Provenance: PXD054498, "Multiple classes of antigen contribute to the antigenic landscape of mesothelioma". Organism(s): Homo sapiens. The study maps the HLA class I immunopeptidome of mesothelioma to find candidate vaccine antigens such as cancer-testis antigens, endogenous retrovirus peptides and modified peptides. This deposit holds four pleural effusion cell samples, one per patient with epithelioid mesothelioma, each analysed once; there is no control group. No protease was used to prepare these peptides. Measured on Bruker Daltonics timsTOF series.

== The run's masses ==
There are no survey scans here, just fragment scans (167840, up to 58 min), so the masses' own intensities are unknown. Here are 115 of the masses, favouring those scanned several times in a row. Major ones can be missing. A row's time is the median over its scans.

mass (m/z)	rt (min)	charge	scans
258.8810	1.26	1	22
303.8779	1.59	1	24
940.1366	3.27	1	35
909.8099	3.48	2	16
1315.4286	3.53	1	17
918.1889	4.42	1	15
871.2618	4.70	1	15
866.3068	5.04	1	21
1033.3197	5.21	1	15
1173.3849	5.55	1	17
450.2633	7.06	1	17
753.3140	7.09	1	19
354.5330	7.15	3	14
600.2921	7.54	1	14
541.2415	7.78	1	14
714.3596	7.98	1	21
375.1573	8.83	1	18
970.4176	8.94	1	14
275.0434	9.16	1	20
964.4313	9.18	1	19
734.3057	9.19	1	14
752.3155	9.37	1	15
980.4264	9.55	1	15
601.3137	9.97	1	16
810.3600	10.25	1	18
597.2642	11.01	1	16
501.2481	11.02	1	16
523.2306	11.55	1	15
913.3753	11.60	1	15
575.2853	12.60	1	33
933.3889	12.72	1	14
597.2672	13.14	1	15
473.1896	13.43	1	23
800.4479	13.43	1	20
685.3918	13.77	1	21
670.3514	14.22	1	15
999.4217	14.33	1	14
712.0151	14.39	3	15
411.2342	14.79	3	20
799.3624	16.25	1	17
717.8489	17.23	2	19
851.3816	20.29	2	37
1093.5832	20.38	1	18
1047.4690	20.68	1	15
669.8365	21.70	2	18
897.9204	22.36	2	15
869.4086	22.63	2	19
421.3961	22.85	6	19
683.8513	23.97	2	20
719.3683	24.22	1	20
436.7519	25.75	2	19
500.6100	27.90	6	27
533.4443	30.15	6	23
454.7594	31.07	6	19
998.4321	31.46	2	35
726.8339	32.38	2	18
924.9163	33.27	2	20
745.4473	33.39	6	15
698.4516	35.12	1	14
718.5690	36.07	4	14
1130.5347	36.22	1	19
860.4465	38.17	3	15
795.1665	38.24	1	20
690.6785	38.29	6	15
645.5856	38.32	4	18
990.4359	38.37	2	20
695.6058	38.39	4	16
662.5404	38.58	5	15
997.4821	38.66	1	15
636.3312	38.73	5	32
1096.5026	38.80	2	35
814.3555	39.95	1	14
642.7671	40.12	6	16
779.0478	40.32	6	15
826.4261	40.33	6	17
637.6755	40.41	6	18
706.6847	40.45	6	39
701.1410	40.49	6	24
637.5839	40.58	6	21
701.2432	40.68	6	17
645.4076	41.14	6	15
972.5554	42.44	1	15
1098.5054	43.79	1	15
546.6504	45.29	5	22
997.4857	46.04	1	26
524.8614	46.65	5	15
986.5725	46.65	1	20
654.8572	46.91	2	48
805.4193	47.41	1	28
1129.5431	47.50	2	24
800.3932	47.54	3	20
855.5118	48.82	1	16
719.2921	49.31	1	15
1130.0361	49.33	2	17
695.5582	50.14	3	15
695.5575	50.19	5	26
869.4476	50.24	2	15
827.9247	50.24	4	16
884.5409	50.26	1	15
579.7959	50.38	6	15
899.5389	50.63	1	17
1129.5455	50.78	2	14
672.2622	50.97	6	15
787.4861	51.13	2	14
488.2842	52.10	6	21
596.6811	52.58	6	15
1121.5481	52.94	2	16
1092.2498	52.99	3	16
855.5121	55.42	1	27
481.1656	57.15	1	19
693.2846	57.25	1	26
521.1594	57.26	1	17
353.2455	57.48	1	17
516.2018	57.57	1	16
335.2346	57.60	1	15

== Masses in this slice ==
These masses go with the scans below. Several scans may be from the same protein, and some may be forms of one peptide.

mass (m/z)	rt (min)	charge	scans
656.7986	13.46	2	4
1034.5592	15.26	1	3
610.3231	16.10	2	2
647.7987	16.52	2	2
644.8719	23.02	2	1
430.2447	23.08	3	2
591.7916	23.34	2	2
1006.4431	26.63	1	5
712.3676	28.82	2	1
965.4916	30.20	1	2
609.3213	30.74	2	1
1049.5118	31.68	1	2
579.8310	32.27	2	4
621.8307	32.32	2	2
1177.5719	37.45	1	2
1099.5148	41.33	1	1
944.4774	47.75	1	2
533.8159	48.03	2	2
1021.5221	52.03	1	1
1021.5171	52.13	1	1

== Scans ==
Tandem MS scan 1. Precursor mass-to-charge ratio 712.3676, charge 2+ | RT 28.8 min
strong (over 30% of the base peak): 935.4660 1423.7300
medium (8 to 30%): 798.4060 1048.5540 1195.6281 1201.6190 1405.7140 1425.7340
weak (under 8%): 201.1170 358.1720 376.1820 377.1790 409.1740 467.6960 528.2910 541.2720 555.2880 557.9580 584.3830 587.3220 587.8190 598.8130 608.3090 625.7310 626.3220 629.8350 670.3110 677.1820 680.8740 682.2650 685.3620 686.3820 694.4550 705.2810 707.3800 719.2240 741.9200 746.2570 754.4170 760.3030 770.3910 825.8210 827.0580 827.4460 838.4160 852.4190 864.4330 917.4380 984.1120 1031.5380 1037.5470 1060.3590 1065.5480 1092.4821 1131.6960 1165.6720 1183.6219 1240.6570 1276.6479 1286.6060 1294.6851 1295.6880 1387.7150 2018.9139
Interpreted peaks: y5 555.29, y6 670.31, y7 798.41, y8 935.47, y9 1048.55, y10 1195.63, y11 1294.69, b3 376.18, b5 626.32, b6 754.42, b10 1201.62, b11²⁺ 629.84, y8-H2O 917.44, y9-NH3 1031.54, y11-H2O 1276.65, b3-H2O 358.17, b5-H2O 608.31, b7-NH3 852.42, b9-NH3 1037.55, b10-H2O 1183.62, b11-H2O 1240.66, a2 201.12, parent 1423.73, b3 M+1 377.18, y11 M+1 1295.69
Peptide call: EVFIHKDKGFGF (confident)
Protein: Non-POU domain-containing octamer-binding protein (NONO, Q15233)

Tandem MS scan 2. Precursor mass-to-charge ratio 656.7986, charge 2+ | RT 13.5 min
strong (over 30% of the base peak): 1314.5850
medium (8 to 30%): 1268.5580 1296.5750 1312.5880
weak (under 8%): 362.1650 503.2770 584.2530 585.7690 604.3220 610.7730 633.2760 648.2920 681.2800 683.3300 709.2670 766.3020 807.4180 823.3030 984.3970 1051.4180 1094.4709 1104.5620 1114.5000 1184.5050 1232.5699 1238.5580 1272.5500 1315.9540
Interpreted peaks: -
Peptide call: no reliable match

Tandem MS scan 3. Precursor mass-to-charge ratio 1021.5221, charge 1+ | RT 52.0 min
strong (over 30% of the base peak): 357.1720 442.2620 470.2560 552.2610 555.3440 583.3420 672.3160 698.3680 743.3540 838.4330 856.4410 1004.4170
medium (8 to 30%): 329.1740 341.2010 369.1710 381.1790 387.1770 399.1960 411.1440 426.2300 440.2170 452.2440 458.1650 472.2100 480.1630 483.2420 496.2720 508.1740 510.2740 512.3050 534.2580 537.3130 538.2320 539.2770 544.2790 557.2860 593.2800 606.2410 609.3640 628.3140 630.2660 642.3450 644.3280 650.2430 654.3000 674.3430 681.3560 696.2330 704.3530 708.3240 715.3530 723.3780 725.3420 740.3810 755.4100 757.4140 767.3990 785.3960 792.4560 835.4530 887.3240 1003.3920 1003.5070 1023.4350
Interpreted peaks: y5 552.26, y8 835.45, b4 357.17, b5 470.26, b6 583.34, b7 698.37, b8 785.40, b9 856.44, y5-H2O 534.26, y7-H2O 704.35, b5-H2O 452.24, b8-H2O 767.40, b9-H2O 838.43, a4 329.17, a5 442.26, a6 555.34, a8 757.41, parent-H2O 1003.51
Peptide call: GELGIIDSAF (confident)
Protein: Selenocysteine-specific elongation factor (EEFSEC, P57772)

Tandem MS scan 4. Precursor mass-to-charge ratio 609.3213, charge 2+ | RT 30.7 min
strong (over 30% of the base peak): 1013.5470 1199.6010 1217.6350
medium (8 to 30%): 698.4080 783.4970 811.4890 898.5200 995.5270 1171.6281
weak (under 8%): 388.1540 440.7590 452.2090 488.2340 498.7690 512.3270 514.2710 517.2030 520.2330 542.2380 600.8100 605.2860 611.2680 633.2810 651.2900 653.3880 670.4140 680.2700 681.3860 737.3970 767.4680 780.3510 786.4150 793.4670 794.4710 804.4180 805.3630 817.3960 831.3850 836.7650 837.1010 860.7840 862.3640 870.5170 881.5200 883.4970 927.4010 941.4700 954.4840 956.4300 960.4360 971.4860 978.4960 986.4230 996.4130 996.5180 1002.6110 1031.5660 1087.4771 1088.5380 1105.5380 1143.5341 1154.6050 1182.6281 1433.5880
Interpreted peaks: y4 520.23, b4 512.33, b5 698.41, b6 811.49, b7 898.52, b8 1013.55, b7-H2O²⁺ 440.76, b8-H2O 995.53, b8-NH3 996.52, b8-NH3²⁺ 498.77, a5 670.41, a6 783.50, a7 870.52, parent-NH3²⁺ 600.81, parent 1217.64
Peptide call: QVRKWISDW (confident)
Protein: Eukaryotic translation initiation factor 3 subunit M (EIF3M, Q7L2H7)

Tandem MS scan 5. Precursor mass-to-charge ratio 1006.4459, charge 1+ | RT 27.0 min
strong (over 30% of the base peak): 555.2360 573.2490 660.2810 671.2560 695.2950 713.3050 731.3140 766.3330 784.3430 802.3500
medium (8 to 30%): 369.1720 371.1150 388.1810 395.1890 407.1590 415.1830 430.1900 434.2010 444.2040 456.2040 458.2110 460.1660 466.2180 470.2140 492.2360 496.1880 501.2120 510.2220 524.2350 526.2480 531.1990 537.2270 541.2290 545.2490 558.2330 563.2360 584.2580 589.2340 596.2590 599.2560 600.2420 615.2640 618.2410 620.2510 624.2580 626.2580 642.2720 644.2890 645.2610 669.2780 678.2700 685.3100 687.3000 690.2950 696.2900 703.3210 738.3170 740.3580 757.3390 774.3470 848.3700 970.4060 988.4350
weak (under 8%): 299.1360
Interpreted peaks: y4 434.20, y5 563.24, y6 620.25, y8 848.37, b5 444.20, b6 573.25, b7 660.28, b8 731.31, b9 802.35, b6-H2O 555.24, b7-H2O 642.27, b8-H2O 713.31, b9-H2O 784.34, a6 545.25, a8 703.32, a9 774.35, parent-H2O 988.44, internal LDGE 415.18
Peptide call: GTLDGESAAW (confident)
Protein: Tuberin (TSC2, P49815)

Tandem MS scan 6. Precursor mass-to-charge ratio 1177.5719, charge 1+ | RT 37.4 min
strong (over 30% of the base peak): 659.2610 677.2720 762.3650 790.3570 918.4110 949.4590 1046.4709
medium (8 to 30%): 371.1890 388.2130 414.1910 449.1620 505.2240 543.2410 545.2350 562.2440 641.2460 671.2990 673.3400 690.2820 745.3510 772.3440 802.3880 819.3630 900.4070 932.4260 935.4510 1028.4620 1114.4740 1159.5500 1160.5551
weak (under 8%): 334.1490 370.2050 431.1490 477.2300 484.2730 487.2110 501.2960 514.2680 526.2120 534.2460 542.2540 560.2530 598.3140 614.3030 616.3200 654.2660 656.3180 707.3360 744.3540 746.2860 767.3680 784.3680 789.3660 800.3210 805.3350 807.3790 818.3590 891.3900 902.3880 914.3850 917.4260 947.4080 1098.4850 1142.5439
Interpreted peaks: y3 388.21, y4 501.30, y5 616.32, y6 673.34, y7 802.39, y8 949.46, b4 505.22, b5 562.24, b6 677.27, b7 790.36, b8 918.41, b9 1046.47, y3-H2O 370.21, y5-H2O 598.31, y6-NH3 656.32, y7-H2O 784.37, y8-NH3 932.43, b6-H2O 659.26, b7-H2O 772.34, b8-H2O 900.41, b9-H2O 1028.46, a4 477.23, a5 534.25, a7 762.37, parent-H2O 1159.55, parent-NH3 1160.56, internal GDIQ 414.19, internal FEGD 449.16
Peptide call: EVFEGDIQQL (confident)
Protein: Collagen alpha-1(V) chain (COL5A1, P20908)

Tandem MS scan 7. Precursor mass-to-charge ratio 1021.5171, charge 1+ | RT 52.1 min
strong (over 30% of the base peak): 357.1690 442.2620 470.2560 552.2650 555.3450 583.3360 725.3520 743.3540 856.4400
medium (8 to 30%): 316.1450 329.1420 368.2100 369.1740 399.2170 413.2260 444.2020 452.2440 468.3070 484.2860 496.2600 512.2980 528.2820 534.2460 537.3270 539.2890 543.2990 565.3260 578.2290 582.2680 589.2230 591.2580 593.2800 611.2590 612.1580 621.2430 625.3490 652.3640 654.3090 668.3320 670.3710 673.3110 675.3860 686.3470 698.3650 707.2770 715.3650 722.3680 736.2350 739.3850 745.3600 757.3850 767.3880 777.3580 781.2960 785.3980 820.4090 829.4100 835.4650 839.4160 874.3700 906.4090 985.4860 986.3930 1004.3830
The same precursor as scan 3 and at about the same time. Recurring here: scan 3's b4, b5, b6, b7, b8, b9, y5 and y8.
Interpreted peaks: y5 552.27, y7 722.37, y8 835.47, b4 357.17, b5 470.26, b6 583.34, b7 698.37, b8 785.40, b9 856.44, y5-H2O 534.25, b5-H2O 452.24, b6-H2O 565.33, b8-H2O 767.39, a5 442.26, a6 555.35, a7 670.37, internal IDS 316.15, internal GIID 399.22
Peptide call: GELGIIDSAF (confident)
Protein: Selenocysteine-specific elongation factor (EEFSEC, P57772)

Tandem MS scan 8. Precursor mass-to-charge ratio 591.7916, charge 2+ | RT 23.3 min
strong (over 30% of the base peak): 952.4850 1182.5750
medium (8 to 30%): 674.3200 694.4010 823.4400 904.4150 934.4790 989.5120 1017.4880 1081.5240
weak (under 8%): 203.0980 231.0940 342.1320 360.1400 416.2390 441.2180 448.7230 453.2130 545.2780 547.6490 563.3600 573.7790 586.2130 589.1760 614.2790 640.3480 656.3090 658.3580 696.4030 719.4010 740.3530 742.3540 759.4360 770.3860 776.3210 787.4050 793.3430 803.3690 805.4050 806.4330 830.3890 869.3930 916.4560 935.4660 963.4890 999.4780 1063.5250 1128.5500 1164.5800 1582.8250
Interpreted peaks: y4 563.36, y5 694.40, y6 823.44, y7 952.49, y8 1081.52, b2 231.09, b3 360.14, b6 776.32, b7 904.42, b8 1017.49, y6-NH3 806.43, y7-H2O 934.48, y7-NH3 935.47, y8-H2O 1063.53, b3-H2O 342.13, b8-H2O 999.48, a2 203.10, a8 989.51, parent 1182.58, internal MRK 416.24, internal EMRK 545.28
Peptide call: TEEEMRKLF (confident)
Protein: Non-POU domain-containing octamer-binding protein (NONO, Q15233)

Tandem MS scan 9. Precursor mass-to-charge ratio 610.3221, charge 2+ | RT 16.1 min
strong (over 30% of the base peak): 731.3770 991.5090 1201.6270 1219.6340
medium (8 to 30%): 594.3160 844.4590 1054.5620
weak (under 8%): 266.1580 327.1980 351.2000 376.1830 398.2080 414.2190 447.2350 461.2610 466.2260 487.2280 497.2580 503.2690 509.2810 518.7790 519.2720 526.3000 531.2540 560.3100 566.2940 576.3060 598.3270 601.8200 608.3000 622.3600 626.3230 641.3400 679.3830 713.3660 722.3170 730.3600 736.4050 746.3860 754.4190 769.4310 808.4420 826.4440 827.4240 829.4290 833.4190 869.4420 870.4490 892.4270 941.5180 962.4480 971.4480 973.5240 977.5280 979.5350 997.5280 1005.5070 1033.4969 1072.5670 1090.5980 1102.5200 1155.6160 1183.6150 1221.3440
Against scan 1, this peptide measures about 204.09 Da lighter. Recurring here: that scan's b3, b5 and b6. Shifted by that mass: scan 1's b10 to 997.53 (b8 here), y5 to 351.20 (y3 here), y6 to 466.23 (y4 here), y7 to 594.32 (y5 here), y8 to 731.38 (y6 here).
Interpreted peaks: y3 351.20, y4 466.23, y5 594.32, y6 731.38, y7 844.46, y9 1090.60, b3 376.18, b5 626.32, b6 754.42, b7 869.44, b8 997.53, b9 1054.56, y5-H2O 576.31, y6-H2O 713.37, y7-H2O 826.44, y7-NH3 827.42, y7-NH3²⁺ 414.22, y8-H2O 973.52, b6-H2O 736.41, b8-H2O 979.54, b9-H2O²⁺ 518.78, b9-NH3²⁺ 519.27, a5 598.33, parent 1219.63, internal HK 266.16, internal FIH 398.21, internal HKDK 509.28
Peptide call: EVFIHKDKGF (confident)
Protein: Non-POU domain-containing octamer-binding protein (NONO, Q15233)

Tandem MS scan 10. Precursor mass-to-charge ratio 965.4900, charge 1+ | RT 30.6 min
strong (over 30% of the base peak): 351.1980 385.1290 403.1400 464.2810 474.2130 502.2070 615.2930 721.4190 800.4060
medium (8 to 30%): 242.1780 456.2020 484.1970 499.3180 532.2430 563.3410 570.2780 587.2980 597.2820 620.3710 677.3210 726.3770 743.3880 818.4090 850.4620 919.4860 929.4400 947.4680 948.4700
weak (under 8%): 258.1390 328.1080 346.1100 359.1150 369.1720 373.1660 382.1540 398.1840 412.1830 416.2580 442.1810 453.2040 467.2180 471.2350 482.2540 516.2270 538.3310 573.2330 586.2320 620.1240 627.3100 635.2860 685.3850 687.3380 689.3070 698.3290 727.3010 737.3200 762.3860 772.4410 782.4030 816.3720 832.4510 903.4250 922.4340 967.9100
Interpreted peaks: y3 351.20, y4 464.28, y5 563.34, y6 620.37, y7 721.42, y8 850.46, b4 403.14, b5 502.21, b6 615.29, b7 743.39, b8 800.41, y8-H2O 832.45, b4-H2O 385.13, b5-H2O 484.20, b6-H2O 597.28, b8-H2O 782.40, a5 474.21, a6 587.30, parent-H2O 947.47, parent-NH3 948.47, internal TGV 258.14
Peptide call: DETGVLKGF (confident)
Protein: Cytosolic 5'-nucleotidase 3A (NT5C3A, Q9H0P0)

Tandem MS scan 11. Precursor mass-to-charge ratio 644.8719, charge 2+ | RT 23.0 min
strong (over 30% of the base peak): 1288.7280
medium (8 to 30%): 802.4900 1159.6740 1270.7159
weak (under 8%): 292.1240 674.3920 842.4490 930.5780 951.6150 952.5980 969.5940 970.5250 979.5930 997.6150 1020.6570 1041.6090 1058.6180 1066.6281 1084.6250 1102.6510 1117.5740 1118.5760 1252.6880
Interpreted peaks: y2 292.12, y5 674.39, y6 802.49, y7 930.58, y8 1058.62, y9 1159.67, b8 997.62, b9 1084.63, y8-NH3 1041.61, b8-H2O 979.59, b9-H2O 1066.63, a8 969.59, parent 1288.73
Peptide call: ETQKKRLLSW (confident)
Protein: Protein Smaug homolog 1 (SAMD4A, Q9UPU9) (or a close relative)

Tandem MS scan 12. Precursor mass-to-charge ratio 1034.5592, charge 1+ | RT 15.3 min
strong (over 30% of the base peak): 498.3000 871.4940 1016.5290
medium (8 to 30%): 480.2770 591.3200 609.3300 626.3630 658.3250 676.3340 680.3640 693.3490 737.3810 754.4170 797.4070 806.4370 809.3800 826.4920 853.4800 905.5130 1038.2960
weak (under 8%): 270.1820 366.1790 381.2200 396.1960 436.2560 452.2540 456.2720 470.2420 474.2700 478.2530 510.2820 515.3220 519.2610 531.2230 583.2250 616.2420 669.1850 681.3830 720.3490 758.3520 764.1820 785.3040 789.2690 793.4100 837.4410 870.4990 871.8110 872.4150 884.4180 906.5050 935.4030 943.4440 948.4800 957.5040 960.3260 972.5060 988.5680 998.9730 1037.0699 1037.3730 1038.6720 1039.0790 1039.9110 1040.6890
Interpreted peaks: y6 693.35, y7 806.44, y8 905.51, b4 498.30, b5 626.36, b7 754.42, b8 853.48, y6-NH3 676.33, b5-NH3 609.33, b6-NH3 680.36, b7-NH3 737.38, parent-H2O 1016.53, y8 M+1 906.51
Peptide call: EVIRQAGVY (confident)
Protein: Cytosolic 5'-nucleotidase 3A (NT5C3A, Q9H0P0)

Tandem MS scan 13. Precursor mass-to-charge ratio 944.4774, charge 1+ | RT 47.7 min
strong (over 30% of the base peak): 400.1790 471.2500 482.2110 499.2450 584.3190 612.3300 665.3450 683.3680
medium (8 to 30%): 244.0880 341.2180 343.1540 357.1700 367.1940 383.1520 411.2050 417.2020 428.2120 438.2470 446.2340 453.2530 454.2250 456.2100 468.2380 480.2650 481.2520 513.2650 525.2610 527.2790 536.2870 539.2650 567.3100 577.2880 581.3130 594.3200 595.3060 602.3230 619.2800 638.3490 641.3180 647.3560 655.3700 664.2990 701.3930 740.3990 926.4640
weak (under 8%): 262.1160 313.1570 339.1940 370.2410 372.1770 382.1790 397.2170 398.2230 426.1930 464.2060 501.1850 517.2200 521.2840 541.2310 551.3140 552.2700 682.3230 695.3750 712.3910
Interpreted peaks: y2 262.12, y4 446.23, y6 602.32, y7 701.39, b2 244.09, b3 343.15, b4 400.18, b5 499.25, b6 612.33, b7 683.37, b8 740.40, b4-NH3 383.15, b5-NH3 482.21, b6-H2O 594.32, b6-NH3 595.31, b7-H2O 665.35, a5 471.25, a7 655.37, a8 712.39, parent-H2O 926.46, internal GVLA 341.22
Peptide call: DQVGVLAGW (confident)
Protein: Protein Smaug homolog 1 (SAMD4A, Q9UPU9)

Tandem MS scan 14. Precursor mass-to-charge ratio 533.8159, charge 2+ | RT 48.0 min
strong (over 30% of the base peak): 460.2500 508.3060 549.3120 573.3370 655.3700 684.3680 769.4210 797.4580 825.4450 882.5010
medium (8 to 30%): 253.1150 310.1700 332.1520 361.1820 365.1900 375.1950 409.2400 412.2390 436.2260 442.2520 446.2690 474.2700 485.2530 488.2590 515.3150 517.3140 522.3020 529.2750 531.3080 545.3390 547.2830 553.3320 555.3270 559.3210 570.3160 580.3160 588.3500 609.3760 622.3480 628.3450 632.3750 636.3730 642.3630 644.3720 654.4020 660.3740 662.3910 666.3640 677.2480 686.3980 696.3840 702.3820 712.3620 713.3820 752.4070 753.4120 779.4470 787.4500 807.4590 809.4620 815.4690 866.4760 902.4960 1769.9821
Interpreted peaks: y2 310.17, y3 409.24, y4 508.31, y5 655.37, y6 769.42, y7 882.50, b4 412.24, b5 559.32, y6-NH3 752.41, internal NFV 361.18, internal LNF 375.20, internal NFVV 460.25, internal LNFV 474.27
Peptide call: ALLNFVVKY (confident)
Protein: Procollagen-lysine,2-oxoglutarate 5-dioxygenase 2 (PLOD2, O00469)

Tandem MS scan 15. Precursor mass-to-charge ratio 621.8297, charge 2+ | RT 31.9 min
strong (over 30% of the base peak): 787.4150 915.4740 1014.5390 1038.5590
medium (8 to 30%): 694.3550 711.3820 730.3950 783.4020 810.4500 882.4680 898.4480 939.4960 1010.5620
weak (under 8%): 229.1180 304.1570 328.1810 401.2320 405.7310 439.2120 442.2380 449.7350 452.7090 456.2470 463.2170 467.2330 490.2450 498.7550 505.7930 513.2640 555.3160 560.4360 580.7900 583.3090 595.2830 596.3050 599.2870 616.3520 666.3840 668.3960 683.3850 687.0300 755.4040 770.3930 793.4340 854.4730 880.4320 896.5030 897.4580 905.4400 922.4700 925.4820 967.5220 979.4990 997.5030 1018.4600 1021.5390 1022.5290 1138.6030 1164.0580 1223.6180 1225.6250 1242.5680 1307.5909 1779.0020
Interpreted peaks: y5 616.35, y6 730.40, y7 787.42, y8 915.47, y9 1014.54, b2 229.12, b3 328.18, b4 456.25, b5 513.26, b7 783.40, b8 882.47, b9 939.50, b10 1038.56, y4-H2O 442.24, y7-NH3 770.39, y8-NH3 898.45, y9-NH3 997.50, b4-NH3 439.21, b9-NH3 922.47, b10-NH3 1021.54, a7 755.40, a8 854.47, a10 1010.56
Peptide call: DIVQGNRVGVW (confident)
Protein: Procollagen-lysine,2-oxoglutarate 5-dioxygenase 2 (PLOD2, O00469)

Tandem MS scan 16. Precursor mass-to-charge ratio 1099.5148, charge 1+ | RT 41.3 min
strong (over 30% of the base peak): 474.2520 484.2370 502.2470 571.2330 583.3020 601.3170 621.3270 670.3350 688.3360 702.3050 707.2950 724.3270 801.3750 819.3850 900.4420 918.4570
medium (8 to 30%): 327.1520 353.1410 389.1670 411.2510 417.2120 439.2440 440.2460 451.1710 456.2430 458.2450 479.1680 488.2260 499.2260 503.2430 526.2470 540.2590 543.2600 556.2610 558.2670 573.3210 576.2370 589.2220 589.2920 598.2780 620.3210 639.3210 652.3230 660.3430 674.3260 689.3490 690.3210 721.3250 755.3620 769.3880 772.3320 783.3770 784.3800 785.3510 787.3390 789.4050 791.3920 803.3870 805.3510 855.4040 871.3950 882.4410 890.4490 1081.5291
Interpreted peaks: y4 499.23, y5 598.28, b4 389.17, b5 502.25, b6 601.32, b7 688.34, b8 819.39, b9 918.46, b5-H2O 484.24, b6-H2O 583.30, b7-H2O 670.34, b8-H2O 801.38, b9-H2O 900.44, a5 474.25, a6 573.32, a7 660.34, a8 791.39, a9 890.45, parent-H2O 1081.53, internal VSMV 417.21, b5 M+1 503.24, b7 M+1 689.35
Peptide call: ETTGIVSMVY (probable)
Protein: Vacuolar protein sorting-associated protein 45 (VPS45, Q9NRW7)

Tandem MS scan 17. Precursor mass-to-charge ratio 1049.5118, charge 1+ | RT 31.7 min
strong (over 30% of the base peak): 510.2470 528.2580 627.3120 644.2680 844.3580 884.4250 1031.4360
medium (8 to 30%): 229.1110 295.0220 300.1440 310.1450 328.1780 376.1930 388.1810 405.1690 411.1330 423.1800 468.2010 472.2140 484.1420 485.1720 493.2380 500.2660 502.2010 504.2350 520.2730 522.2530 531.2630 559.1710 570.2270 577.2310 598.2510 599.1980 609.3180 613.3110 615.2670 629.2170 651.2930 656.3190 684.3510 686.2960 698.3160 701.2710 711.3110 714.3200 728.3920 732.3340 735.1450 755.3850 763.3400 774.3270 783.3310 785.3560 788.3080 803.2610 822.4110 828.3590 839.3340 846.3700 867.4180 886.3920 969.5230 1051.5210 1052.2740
Interpreted peaks: y3 423.18, y4 522.25, y5 651.29, b2 229.11, b3 328.18, b5 528.26, b6 627.31, b7 755.39, b8 884.43, y3-H2O 405.17, y4-H2O 504.24, b5-H2O 510.25, b6-H2O 609.32, b8-NH3 867.42, a5 500.27
Peptide call: EVVAEVQEF (confident)
Protein: Vacuolar protein sorting-associated protein 45 (VPS45, Q9NRW7)

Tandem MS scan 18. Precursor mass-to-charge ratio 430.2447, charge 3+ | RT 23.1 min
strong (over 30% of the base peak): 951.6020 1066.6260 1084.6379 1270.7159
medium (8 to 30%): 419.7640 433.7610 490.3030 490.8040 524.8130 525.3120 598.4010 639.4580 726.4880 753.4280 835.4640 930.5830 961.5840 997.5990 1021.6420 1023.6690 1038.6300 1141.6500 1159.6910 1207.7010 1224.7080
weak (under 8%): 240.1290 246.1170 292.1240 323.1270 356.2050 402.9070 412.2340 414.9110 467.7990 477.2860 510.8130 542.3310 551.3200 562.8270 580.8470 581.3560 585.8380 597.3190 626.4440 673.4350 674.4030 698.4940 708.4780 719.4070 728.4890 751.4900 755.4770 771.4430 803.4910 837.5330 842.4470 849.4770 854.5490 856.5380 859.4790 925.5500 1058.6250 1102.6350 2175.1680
Same neutral mass as scan 11, in a different charge state and at about the same time. Recurring here: that scan's b8, b9, y2, y5, y7, y8 and y9.
Interpreted peaks: y2 292.12, y5 674.40, y7 930.58, y8 1058.63, y9 1159.69, b6 771.44, b8 997.60, b9 1084.64, y9-H2O 1141.65, b5-H2O 597.32, b6-H2O 753.43, b7-H2O²⁺ 433.76, b8-H2O²⁺ 490.30, b8-NH3²⁺ 490.80, b9-H2O 1066.63
Peptide call: ETQKKRLLSW (confident)
Protein: Protein Smaug homolog 1 (SAMD4A, Q9UPU9) (or a close relative)

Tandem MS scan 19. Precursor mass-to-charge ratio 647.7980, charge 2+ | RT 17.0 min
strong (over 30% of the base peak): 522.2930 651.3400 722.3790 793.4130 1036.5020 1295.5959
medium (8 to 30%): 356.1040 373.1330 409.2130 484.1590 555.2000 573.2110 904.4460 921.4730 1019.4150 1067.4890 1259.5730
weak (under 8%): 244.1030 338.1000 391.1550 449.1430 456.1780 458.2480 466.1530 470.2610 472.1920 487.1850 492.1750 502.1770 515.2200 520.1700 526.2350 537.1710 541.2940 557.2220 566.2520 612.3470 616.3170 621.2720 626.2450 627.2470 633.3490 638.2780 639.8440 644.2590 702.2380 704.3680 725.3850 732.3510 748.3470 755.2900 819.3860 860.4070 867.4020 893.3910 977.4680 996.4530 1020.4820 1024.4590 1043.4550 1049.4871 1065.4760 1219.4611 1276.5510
Interpreted peaks: y3 409.21, y4 522.29, y5 651.34, y6 722.38, y7 793.41, y8 921.47, y9 1036.50, b4 502.18, b5 573.21, b6 644.26, y6-H2O 704.37, y8-NH3 904.45, b3-H2O 356.10, b4-H2O 484.16, b5-H2O 555.20, b6-H2O 626.25, b7-H2O 755.29, b9-H2O 1024.46, internal EDQ 373.13
Peptide call: EEDQAAELRAY (confident)
Protein: Eukaryotic translation initiation factor 3 subunit M (EIF3M, Q7L2H7)

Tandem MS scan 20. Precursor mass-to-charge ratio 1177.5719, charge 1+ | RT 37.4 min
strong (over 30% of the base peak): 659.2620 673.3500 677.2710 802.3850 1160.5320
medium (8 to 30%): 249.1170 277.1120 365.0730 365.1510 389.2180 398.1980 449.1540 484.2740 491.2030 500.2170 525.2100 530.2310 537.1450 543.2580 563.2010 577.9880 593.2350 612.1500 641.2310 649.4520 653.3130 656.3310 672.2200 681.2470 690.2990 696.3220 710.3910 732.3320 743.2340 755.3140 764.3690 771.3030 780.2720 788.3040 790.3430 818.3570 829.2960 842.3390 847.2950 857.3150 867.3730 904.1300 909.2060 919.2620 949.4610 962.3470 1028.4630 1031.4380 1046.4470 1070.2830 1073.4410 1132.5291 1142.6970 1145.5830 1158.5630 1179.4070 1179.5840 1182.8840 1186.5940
The same precursor as scan 6 and at about the same time. The peaks in common include that scan's b6, b7, b9, y6, y7 and y8.
Interpreted peaks: y6 673.35, y7 802.39, y8 949.46, b6 677.27, b7 790.34, b9 1046.45, y6-NH3 656.33, b6-H2O 659.26, b9-H2O 1028.46, parent-NH3 1160.53
Peptide call: EVFEGDIQQL (confident)
Protein: Collagen alpha-1(V) chain (COL5A1, P20908)

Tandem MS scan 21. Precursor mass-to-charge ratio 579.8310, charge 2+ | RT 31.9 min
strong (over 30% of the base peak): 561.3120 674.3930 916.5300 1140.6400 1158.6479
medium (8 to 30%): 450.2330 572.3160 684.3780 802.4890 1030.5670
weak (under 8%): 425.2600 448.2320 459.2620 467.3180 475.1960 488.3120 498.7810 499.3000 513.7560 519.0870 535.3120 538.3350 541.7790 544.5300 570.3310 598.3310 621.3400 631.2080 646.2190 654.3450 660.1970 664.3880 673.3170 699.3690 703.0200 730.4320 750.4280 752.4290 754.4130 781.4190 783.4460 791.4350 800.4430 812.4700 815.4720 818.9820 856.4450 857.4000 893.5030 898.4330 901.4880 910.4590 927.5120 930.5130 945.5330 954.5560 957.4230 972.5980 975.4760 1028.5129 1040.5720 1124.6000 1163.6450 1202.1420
Interpreted peaks: y3 448.23, y4 561.31, y5 674.39, y6 802.49, y7 916.53, b8 954.56, b7-H2O²⁺ 425.26, parent 1158.65
Peptide call: ELNKILRSW (probable)
Protein: Zinc finger MYM-type protein 2 (ZMYM2, Q9UBW7)

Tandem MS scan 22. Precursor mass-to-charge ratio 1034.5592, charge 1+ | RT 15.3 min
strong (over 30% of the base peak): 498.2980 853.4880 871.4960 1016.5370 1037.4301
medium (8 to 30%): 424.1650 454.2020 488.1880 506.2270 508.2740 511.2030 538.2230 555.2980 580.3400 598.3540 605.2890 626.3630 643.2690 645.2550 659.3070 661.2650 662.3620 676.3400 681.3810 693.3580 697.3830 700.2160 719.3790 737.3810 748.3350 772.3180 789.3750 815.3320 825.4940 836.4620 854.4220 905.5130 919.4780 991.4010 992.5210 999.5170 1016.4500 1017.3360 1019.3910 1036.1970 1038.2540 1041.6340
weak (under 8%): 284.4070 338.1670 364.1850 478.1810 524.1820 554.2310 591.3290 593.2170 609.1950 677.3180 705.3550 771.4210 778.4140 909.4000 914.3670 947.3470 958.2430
The same precursor as scan 12 and at about the same time. Shared peaks include scan 12's b4, b5, b8, y6 and y8.
Interpreted peaks: y3 338.17, y6 693.36, y8 905.51, b4 498.30, b5 626.36, b6 697.38, b8 853.49, y6-NH3 676.34, b7-NH3 737.38, b8-NH3 836.46, a5 598.35, a8 825.49, parent-H2O 1016.54
Peptide call: EVIRQAGVY (confident)
Protein: Cytosolic 5'-nucleotidase 3A (NT5C3A, Q9H0P0)

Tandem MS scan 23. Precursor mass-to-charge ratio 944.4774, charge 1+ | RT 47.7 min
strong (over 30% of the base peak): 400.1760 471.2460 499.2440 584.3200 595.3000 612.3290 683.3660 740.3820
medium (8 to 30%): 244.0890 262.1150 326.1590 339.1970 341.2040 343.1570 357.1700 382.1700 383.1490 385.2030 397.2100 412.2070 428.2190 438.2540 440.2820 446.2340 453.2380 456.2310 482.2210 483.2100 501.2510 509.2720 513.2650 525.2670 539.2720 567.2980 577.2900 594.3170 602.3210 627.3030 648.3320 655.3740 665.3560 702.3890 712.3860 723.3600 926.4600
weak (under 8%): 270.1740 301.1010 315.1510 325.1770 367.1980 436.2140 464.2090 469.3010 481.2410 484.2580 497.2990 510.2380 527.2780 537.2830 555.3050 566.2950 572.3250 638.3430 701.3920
The same precursor as scan 13 and at about the same time. Recurring here: scan 13's b5, b6, b7, b8, y2, y4, y6 and y7.
Interpreted peaks: y2 262.12, y4 446.23, y6 602.32, y7 701.39, b2 244.09, b3 343.16, b4 400.18, b5 499.24, b6 612.33, b7 683.37, b8 740.38, y4-H2O 428.22, b4-H2O 382.17, b4-NH3 383.15, b5-NH3 482.22, b6-H2O 594.32, b6-NH3 595.30, b7-H2O 665.36, b8-NH3 723.36, a5 471.25, a7 655.37, a8 712.39, parent-H2O 926.46, internal GVL 270.17
Peptide call: DQVGVLAGW (confident)
Protein: Protein Smaug homolog 1 (SAMD4A, Q9UPU9)

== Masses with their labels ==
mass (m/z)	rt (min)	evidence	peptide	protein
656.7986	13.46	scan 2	unknown	-
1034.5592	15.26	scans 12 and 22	EVIRQAGVY	NT5C3A
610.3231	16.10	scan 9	EVFIHKDKGF	NONO
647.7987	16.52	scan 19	EEDQAAELRAY	EIF3M
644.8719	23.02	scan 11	ETQKKRLLSW	SAMD4A (or a close relative)
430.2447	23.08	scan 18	ETQKKRLLSW	SAMD4A (or a close relative)
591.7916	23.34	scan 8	TEEEMRKLF	NONO
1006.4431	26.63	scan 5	GTLDGESAAW	TSC2
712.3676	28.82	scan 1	EVFIHKDKGFGF	NONO
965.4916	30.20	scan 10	DETGVLKGF	NT5C3A
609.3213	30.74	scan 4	QVRKWISDW	EIF3M
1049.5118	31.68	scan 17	EVVAEVQEF	VPS45
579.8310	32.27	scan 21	ELNKILRSW	ZMYM2
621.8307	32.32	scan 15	DIVQGNRVGVW	PLOD2
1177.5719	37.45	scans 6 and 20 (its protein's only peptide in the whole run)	EVFEGDIQQL	COL5A1 (rests on one peptide)
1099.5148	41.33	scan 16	ETTGIVSMVY	VPS45
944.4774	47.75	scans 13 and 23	DQVGVLAGW	SAMD4A
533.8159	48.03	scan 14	ALLNFVVKY	PLOD2
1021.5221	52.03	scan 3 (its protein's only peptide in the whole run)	GELGIIDSAF	EEFSEC (rests on one peptide)
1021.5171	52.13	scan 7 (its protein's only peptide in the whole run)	GELGIIDSAF	EEFSEC (rests on one peptide)

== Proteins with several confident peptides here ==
- Scans 1, 8 and 9: 3 peptides of Non-POU domain-containing octamer-binding protein (NONO, Q15233). These scans cover residues 86-94 and 102-113 of its 471 residues.
- Scans 4 and 19: 2 peptides of Eukaryotic translation initiation factor 3 subunit M (EIF3M, Q7L2H7). These scans cover residues 11-21 and 146-154 of its 374 residues.
- Scans 10, 12 and 22: 2 peptides of Cytosolic 5'-nucleotidase 3A (NT5C3A, Q9H0P0). These scans cover residues 212-220 and 234-242 of its 336 residues.
- Scans 11, 13, 18 and 23: 2 peptides of Protein Smaug homolog 1 (SAMD4A, Q9UPU9). These scans cover residues 5-13 and 536-545 of its 718 residues. 1 of the peptides could also come from a close relative.
- Scans 14 and 15: 2 peptides of Procollagen-lysine,2-oxoglutarate 5-dioxygenase 2 (PLOD2, O00469). These scans cover residues 446-456 and 647-655 of its 737 residues.
- Scans 16 and 17: 2 peptides of Vacuolar protein sorting-associated protein 45 (VPS45, Q9NRW7). These scans cover residues 30-39 and 117-125 of its 570 residues.